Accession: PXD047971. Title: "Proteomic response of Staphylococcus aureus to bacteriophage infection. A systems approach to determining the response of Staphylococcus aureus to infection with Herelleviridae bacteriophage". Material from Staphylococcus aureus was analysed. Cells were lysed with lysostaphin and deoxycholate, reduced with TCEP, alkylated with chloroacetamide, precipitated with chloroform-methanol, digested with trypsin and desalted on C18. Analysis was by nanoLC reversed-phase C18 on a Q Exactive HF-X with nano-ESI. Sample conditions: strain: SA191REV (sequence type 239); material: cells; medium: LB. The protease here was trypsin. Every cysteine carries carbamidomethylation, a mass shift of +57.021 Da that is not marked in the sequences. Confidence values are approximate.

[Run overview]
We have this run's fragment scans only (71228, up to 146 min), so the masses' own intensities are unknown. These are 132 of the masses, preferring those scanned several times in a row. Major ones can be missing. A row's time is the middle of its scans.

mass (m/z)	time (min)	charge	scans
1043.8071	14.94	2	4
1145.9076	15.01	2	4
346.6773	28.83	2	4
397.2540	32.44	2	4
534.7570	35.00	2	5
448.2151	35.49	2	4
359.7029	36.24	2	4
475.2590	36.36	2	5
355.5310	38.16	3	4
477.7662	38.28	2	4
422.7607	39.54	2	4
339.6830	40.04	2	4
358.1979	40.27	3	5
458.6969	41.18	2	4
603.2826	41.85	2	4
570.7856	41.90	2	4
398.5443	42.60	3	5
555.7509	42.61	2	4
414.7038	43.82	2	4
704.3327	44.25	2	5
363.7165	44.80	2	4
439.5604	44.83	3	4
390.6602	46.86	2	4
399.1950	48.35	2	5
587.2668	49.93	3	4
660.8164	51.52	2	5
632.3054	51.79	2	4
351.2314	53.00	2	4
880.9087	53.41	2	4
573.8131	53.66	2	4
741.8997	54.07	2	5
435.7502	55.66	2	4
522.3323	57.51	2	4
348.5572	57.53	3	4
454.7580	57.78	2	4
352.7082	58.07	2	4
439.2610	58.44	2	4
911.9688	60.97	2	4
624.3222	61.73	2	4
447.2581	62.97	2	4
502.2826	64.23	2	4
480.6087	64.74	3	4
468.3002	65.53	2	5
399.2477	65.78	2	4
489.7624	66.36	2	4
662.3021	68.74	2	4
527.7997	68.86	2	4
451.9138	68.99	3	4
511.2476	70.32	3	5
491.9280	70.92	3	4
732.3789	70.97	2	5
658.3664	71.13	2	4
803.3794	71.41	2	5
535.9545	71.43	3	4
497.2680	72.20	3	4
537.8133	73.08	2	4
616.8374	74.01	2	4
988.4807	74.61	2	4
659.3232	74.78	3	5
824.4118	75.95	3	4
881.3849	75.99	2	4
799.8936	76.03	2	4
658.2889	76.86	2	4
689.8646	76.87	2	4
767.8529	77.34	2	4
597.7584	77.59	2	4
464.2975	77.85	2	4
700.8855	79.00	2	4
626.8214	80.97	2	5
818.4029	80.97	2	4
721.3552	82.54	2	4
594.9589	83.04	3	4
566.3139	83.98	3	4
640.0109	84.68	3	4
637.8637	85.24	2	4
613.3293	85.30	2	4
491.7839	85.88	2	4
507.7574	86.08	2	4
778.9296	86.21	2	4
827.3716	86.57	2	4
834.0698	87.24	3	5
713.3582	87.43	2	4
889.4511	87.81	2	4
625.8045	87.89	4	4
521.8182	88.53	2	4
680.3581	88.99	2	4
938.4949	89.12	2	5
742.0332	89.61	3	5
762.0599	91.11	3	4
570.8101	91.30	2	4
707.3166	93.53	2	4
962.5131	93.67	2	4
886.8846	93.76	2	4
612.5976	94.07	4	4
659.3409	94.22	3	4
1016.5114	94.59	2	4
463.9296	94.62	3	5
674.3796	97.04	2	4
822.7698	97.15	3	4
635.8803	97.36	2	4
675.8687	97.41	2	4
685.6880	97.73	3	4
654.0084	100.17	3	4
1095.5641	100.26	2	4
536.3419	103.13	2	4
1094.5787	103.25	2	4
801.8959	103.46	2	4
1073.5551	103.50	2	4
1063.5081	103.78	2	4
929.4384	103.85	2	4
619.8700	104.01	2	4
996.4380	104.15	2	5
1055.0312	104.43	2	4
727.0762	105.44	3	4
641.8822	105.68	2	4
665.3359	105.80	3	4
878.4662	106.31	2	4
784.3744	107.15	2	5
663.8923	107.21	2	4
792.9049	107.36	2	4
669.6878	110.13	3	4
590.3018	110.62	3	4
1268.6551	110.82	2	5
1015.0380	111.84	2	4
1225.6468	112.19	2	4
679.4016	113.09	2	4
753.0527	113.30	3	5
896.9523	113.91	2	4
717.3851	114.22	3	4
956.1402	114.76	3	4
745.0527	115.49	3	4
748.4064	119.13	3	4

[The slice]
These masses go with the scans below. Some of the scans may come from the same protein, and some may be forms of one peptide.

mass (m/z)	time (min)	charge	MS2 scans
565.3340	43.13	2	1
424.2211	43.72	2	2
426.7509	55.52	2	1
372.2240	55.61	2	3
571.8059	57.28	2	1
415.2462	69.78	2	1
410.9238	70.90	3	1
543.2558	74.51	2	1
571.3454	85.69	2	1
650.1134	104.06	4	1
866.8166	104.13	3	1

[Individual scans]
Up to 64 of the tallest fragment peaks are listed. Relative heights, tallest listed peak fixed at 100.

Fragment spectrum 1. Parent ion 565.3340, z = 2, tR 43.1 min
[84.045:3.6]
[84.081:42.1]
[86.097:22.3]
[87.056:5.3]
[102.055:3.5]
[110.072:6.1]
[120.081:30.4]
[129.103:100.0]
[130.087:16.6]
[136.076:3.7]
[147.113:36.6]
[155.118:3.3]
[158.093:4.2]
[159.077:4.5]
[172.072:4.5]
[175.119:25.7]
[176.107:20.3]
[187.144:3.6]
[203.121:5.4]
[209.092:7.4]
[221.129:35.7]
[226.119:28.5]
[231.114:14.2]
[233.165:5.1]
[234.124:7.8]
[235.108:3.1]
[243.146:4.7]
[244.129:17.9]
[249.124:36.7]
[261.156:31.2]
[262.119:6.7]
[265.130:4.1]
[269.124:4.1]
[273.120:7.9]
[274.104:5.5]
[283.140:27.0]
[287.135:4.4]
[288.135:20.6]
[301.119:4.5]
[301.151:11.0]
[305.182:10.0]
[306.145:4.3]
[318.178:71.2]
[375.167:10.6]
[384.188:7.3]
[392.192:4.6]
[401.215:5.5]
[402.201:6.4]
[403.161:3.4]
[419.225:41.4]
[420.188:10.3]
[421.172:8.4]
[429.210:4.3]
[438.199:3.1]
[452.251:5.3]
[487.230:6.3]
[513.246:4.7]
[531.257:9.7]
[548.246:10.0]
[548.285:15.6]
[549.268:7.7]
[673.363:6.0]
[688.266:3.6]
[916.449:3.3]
What it could be: {"KGQVLENTLK": "60%"}
Source protein: DNA translocase FtsK (ftsK, P64164), if the peptide is right
Annotation: 147.113 = y1, 129.103 = y1-H2O, 130.087 = y1-NH3, 84.045 = E-H2O immonium, 84.081 = K-NH3 immonium, 86.097 = L/I immonium, 87.056 = N immonium, 102.055 = E immonium

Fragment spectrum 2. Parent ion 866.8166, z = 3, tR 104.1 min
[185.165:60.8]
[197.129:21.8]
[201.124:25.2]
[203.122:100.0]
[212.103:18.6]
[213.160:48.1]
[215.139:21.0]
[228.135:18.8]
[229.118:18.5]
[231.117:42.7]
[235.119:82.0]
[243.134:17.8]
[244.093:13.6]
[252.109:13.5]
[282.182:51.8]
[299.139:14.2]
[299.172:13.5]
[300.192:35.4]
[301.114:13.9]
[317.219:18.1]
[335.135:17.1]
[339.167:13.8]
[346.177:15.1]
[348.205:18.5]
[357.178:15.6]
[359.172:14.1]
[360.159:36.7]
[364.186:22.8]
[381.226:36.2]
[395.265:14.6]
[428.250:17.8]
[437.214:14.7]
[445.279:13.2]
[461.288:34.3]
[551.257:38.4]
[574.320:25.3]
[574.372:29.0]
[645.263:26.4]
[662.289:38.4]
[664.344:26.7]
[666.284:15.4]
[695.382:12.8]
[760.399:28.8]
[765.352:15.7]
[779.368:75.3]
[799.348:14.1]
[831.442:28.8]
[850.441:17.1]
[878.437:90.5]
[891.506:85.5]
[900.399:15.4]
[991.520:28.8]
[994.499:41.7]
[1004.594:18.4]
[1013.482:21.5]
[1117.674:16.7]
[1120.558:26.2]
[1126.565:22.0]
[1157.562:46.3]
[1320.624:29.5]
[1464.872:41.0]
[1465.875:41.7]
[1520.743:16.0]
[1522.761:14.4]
What it could be: {"MVELNVYNGIPHLLIPVVTNPHK as its M+1 isotope": "85%"}
Source protein: DNA translocase FtsK (ftsK, P64164)
Annotation: 381.226 = y3, 695.382 = y6, 891.506 = y8, 1004.594 = y9, 1117.674 = y10, 1464.872 = y13, 231.117 = b2, 360.159 = b3, 203.122 = a2, 282.182 = internal VVT-H2O, 300.192 = internal VVT, 335.135 = internal YNG, 339.167 = internal ELN-H2O, 348.205 = internal IPH, 357.178 = internal ELN, 461.288 = internal IPHL, 574.372 = internal PHLLI, 1465.875 = y13 isotope

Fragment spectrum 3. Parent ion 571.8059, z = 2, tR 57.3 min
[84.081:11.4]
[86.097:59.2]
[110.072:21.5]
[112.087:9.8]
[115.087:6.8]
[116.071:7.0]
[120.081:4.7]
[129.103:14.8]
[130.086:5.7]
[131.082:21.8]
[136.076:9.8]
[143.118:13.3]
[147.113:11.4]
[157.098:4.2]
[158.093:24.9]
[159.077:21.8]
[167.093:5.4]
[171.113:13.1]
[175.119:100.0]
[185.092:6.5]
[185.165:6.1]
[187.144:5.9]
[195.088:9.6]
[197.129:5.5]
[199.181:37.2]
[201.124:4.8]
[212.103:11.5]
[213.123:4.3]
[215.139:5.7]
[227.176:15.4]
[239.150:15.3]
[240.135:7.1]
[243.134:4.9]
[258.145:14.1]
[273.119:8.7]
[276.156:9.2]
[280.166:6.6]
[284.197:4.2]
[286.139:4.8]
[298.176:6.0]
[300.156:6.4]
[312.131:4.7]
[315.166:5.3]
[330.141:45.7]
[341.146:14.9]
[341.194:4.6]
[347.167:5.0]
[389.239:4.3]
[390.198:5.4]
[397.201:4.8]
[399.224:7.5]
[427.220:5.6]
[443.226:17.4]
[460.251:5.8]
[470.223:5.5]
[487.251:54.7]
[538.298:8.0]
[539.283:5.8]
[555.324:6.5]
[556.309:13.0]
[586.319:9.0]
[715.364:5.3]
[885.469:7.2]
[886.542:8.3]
What it could be: {"SAVGIEVPNEK": "99%"}
Source protein: DNA translocase FtsK (ftsK, P64164)
Annotation: 147.113 = y1, 276.156 = y2, 390.198 = y3, 487.251 = y4, 586.319 = y5, 715.364 = y6, 885.469 = y8, 159.077 = b2, 258.145 = b3, 315.166 = b4, 129.103 = y1-H2O, 130.086 = y1-NH3, 470.223 = y4-NH3, 240.135 = b3-H2O, 539.283 = b6-H2O, 131.082 = a2, 300.156 = internal GIE, 341.146 = internal PNE, 399.224 = internal VGIE, 84.081 = K-NH3 immonium, 86.097 = L/I immonium

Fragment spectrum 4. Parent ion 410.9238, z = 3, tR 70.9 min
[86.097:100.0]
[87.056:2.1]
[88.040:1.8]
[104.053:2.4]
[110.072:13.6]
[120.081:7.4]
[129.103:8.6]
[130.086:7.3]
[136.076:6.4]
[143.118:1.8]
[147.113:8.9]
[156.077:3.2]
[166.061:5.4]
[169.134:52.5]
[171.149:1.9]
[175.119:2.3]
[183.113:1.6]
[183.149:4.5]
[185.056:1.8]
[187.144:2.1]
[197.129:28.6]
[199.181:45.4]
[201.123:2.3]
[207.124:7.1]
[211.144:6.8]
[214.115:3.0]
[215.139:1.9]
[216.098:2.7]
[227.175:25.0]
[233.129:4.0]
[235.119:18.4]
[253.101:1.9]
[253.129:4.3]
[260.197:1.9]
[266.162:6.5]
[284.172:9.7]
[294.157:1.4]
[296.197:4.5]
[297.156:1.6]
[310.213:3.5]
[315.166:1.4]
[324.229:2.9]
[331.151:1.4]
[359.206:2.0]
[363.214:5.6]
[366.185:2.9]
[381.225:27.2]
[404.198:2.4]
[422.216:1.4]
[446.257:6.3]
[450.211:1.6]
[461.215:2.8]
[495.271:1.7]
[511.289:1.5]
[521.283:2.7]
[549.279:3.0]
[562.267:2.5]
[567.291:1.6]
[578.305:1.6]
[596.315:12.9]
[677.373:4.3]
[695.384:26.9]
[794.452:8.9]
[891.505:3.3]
What it could be: {"LLIPVVTNPHK": "99%"}
Source protein: DNA translocase FtsK (ftsK, P64164)
Annotation: 147.113 = y1, 284.172 = y2, 381.225 = y3, 495.271 = y4, 596.315 = y5, 695.384 = y6, 794.452 = y7, 891.505 = y8, 446.257 = y8²⁺, 227.175 = b2, 129.103 = y1-H2O, 130.086 = y1-NH3, 266.162 = y2-H2O, 363.214 = y3-H2O, 578.305 = y5-H2O, 677.373 = y6-H2O, 199.181 = a2, 169.134 = internal PV-CO, 183.113 = internal VT-H2O, 183.149 = internal IP-CO, 197.129 = internal PV, 201.123 = internal VT, 207.124 = internal PH-CO, 211.144 = internal IP, 216.098 = internal TN, 235.119 = internal PH, 296.197 = internal PVV, 297.156 = internal VTN-H2O, 310.213 = internal IPV, 315.166 = internal VTN, 324.229 = internal LIP, 450.211 = internal TNPH, 511.289 = internal PVVTN, 86.097 = L/I immonium, 87.056 = N immonium, 110.072 = H immonium

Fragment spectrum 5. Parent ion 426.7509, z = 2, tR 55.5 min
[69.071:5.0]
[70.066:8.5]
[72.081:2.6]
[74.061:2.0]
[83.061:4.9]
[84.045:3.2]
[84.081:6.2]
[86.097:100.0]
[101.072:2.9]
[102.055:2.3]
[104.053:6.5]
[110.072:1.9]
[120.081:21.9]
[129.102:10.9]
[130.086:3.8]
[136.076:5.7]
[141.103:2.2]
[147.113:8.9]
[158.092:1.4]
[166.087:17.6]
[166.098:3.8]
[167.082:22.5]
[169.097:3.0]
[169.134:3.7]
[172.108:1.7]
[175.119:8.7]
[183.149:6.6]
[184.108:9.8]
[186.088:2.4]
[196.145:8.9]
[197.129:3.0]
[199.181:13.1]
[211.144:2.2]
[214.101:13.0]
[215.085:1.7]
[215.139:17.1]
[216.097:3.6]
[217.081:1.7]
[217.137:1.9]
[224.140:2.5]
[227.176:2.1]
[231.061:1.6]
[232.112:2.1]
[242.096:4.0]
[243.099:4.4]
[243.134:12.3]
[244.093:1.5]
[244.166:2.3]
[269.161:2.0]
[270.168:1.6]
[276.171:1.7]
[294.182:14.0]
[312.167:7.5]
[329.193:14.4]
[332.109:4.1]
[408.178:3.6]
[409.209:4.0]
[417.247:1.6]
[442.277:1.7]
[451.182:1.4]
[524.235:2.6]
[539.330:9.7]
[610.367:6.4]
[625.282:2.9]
What it could be: {"IEAPIPGR": "99%"}
Source protein: DNA translocase FtsK (ftsK, P64164)
Annotation: 175.119 = y1, 329.193 = y3, 442.277 = y4, 539.330 = y5, 270.168 = y5²⁺, 610.367 = y6, 243.134 = b2, 158.092 = y1-NH3, 312.167 = y3-NH3, 215.139 = a2, 141.103 = internal AP-CO, 169.097 = internal AP, 183.149 = internal PI-CO, 211.144 = internal PI, 70.066 = P immonium, 84.045 = E-H2O immonium, 86.097 = L/I immonium, 102.055 = E immonium

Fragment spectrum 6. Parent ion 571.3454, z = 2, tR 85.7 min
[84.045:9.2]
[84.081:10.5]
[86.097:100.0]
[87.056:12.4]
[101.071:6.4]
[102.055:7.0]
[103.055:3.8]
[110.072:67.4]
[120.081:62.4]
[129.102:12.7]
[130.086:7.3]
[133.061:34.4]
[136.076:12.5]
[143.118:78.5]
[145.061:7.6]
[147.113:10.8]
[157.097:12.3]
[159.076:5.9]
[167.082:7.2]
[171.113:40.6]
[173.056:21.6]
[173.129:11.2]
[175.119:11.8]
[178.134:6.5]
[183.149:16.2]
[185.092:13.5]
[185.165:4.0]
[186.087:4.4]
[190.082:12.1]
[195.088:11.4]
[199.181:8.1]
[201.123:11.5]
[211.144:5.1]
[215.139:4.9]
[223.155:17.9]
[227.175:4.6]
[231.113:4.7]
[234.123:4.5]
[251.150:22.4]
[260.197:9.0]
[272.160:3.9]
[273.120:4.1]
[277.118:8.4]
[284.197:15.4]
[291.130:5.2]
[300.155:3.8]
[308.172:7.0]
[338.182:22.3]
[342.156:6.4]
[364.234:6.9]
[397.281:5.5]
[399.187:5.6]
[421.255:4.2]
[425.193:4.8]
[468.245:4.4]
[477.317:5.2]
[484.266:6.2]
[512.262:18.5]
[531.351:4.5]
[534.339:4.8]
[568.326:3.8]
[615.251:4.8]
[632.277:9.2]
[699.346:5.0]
What it could be: {"PSVDVITGIIK": "70%"}
Source protein: DNA translocase FtsK (ftsK, P64164), if the peptide is right
Annotation: 147.113 = y1, 260.197 = y2, 531.351 = y5, 185.092 = b2, 399.187 = b4, 129.102 = y1-H2O, 130.086 = y1-NH3, 421.255 = y8-NH3²⁺, 167.082 = b2-H2O, 157.097 = a2, 84.081 = K-NH3 immonium, 86.097 = L/I immonium

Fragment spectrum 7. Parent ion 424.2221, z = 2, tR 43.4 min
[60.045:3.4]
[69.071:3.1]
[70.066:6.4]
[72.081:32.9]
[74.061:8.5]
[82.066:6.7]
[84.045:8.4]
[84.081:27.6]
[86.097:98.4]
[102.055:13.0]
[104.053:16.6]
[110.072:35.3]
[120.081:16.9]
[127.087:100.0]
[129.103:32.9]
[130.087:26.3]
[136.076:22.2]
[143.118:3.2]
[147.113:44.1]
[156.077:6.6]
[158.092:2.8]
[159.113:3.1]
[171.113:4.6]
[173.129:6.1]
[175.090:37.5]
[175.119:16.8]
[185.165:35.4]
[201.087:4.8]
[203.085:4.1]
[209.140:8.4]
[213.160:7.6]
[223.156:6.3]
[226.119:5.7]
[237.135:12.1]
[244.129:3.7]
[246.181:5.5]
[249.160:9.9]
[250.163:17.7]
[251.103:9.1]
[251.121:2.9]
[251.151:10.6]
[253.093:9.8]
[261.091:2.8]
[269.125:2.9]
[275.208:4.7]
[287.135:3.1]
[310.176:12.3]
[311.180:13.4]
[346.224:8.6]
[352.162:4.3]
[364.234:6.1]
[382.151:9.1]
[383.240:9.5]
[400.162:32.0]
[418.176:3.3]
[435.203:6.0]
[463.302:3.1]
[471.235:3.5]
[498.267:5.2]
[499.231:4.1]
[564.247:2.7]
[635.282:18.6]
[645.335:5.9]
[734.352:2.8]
What it could be: {"IVAEMER": "99%"}
Source protein: DNA translocase FtsK (ftsK, P64164)
Annotation: 175.119 = y1, 435.203 = y3, 564.247 = y4, 635.282 = y5, 734.352 = y6, 213.160 = b2, 158.092 = y1-NH3, 287.135 = y2-NH3, 418.176 = y3-NH3, 185.165 = a2, 72.081 = V immonium, 84.045 = E-H2O immonium, 86.097 = L/I immonium, 102.055 = E immonium, 104.053 = M immonium

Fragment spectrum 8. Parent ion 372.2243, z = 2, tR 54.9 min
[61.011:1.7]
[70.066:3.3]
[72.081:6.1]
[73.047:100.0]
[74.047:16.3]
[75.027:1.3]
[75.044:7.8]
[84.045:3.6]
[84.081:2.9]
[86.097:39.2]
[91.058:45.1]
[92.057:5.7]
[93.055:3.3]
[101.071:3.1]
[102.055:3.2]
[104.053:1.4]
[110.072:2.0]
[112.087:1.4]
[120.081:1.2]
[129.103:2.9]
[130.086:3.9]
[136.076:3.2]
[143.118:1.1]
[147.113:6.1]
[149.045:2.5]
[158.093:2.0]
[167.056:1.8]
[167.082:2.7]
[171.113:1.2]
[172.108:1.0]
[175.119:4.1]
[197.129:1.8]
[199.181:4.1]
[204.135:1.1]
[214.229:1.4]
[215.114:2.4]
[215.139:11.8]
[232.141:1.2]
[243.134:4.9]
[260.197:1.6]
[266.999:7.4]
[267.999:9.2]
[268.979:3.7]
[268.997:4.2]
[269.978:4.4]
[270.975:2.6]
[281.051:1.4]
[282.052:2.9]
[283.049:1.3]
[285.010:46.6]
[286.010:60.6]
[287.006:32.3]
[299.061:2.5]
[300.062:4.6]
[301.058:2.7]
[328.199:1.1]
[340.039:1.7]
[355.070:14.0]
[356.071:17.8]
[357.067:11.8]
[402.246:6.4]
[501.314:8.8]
What it could be: {"LEVGLGR": "95%"}
Source protein: DNA translocase FtsK (ftsK, P64164)
Annotation: 175.119 = y1, 232.141 = y2, 402.246 = y4, 501.314 = y5, 243.134 = b2, 158.093 = y1-NH3, 215.114 = y2-NH3, 328.199 = y3-NH3, 215.139 = a2, 72.081 = V immonium, 84.045 = E-H2O immonium, 86.097 = L/I immonium, 102.055 = E immonium, 112.087 = R-NH3 immonium

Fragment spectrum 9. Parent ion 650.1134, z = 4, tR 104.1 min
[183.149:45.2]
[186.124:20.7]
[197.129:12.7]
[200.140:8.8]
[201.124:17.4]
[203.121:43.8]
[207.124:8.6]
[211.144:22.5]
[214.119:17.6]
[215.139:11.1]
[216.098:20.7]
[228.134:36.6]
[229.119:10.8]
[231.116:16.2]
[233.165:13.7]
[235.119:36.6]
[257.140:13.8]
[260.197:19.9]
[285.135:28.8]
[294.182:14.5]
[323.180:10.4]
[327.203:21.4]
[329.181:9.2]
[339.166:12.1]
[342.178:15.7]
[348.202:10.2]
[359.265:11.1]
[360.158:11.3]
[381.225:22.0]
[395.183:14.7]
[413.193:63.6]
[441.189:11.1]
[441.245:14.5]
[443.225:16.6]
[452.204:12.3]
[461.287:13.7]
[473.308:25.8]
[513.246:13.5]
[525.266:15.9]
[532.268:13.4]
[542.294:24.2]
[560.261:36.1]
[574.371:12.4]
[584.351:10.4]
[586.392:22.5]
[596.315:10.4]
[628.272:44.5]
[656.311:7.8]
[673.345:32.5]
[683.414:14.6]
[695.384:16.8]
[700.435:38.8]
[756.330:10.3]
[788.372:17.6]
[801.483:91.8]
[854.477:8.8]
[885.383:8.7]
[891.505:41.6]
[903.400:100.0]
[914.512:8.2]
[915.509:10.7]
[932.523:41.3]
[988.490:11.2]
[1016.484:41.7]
Relative to scan 4, the neutral mass is about 1366.67 Da heavier. Shared peaks include scan 4's y3, y5, y6 and y8.
What it could be: {"MVELNVYNGIPHLLIPVVTNPHK": "90%"}
Source protein: DNA translocase FtsK (ftsK, P64164)
Annotation: 381.225 = y3, 596.315 = y5, 695.384 = y6, 891.505 = y8, 231.116 = b2, 360.158 = b3, 203.121 = a2
Probable co-eluting peptide: FQHFIDDIMTNLNVIK, 3+, precursor 650.00. Ions: 260.197 = y2, 359.265 = y3, 413.193 = b3, 473.308 = y4, 560.261 = b4, 586.392 = y5, 673.345 = b5, 700.435 = y6, 788.372 = b6, 801.483 = y7, 903.400 = b7, 932.523 = y8, 1016.484 = b8

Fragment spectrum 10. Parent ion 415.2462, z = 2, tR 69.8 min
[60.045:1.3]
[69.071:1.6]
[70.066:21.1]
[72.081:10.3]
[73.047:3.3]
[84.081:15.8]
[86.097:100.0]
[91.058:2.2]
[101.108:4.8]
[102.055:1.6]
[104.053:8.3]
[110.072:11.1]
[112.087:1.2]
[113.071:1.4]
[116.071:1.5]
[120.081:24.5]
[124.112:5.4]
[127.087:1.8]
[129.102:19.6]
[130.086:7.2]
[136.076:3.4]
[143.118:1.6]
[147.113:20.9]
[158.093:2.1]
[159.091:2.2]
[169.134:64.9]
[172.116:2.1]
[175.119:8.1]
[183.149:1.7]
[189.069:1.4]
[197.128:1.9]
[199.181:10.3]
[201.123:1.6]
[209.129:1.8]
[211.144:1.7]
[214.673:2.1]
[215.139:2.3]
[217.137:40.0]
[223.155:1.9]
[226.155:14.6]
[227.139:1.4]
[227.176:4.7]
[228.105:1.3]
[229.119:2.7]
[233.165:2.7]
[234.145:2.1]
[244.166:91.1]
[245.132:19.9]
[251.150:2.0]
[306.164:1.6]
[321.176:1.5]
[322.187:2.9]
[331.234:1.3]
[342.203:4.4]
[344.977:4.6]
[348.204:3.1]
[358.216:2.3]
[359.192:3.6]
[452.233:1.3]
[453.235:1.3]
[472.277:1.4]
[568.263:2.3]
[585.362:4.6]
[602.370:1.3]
What it could be: {"LMLIDPK": "70%"}
Source protein: DNA translocase FtsK (ftsK, P64164), if the peptide is right
Annotation: 147.113 = y1, 244.166 = y2, 359.192 = y3, 472.277 = y4, 585.362 = y5, 245.132 = b2, 358.216 = b3, 129.102 = y1-H2O, 130.086 = y1-NH3, 226.155 = y2-H2O, 227.139 = y2-NH3, 217.137 = a2, 199.181 = internal LI-CO, 201.123 = internal ID-CO, 227.176 = internal LI, 229.119 = internal ID, 342.203 = internal LID, 70.066 = P immonium, 84.081 = K-NH3 immonium, 86.097 = L/I immonium, 101.108 = K immonium, 104.053 = M immonium

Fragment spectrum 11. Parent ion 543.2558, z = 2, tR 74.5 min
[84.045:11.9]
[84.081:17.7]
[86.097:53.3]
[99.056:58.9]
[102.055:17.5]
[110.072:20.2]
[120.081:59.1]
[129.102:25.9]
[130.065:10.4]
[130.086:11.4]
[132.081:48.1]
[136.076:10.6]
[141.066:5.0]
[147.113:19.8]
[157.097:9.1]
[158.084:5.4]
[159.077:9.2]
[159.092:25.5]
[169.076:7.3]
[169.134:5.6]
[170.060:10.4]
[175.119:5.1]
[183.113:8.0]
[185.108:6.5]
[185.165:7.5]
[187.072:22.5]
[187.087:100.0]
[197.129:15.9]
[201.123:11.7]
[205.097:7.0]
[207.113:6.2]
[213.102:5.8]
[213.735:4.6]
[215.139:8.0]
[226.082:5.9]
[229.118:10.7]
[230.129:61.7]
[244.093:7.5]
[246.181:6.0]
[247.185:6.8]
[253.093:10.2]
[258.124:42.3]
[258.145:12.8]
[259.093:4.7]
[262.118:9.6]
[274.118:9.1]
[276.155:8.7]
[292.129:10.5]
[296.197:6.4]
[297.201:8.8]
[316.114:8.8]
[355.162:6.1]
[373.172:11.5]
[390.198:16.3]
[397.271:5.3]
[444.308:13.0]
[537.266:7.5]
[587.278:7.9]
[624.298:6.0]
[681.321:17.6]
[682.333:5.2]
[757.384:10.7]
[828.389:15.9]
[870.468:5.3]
What it could be: {"AWFGSFNEK": "99%"}
Source protein: DNA translocase FtsK (ftsK, P64164)
Annotation: 147.113 = y1, 276.155 = y2, 390.198 = y3, 537.266 = y4, 624.298 = y5, 681.321 = y6, 828.389 = y7, 258.124 = b2, 129.102 = y1-H2O, 130.086 = y1-NH3, 258.145 = y2-H2O, 373.172 = y3-NH3, 230.129 = a2, 274.118 = internal FGS-H2O, 292.129 = internal FGS, 84.045 = E-H2O immonium, 84.081 = K-NH3 immonium, 102.055 = E immonium, 120.081 = F immonium, 159.092 = W immonium

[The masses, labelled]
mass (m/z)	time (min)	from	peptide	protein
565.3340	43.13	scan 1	KGQVLENTLK (uncertain)	ftsK, if the peptide is right
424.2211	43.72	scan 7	IVAEMER	ftsK
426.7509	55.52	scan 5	IEAPIPGR	ftsK
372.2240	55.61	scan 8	LEVGLGR	ftsK
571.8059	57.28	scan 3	SAVGIEVPNEK	ftsK
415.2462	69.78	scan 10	LMLIDPK (uncertain)	ftsK, if the peptide is right
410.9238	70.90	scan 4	LLIPVVTNPHK	ftsK
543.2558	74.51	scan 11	AWFGSFNEK	ftsK
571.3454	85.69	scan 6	PSVDVITGIIK (uncertain)	ftsK, if the peptide is right
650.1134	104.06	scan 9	MVELNVYNGIPHLLIPVVTNPHK	ftsK
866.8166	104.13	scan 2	MVELNVYNGIPHLLIPVVTNPHK as its M+1 isotope	ftsK

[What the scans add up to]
- Scans 2, 3, 4, 5, 7, 8, 9 and 11: 7 peptides of DNA translocase FtsK (ftsK, P64164). These scans cover residues 197-205, 405-423, 443-449, 505-527 and 535-541 of its 788 residues. Scans 1, 6 and 10 may belong here too.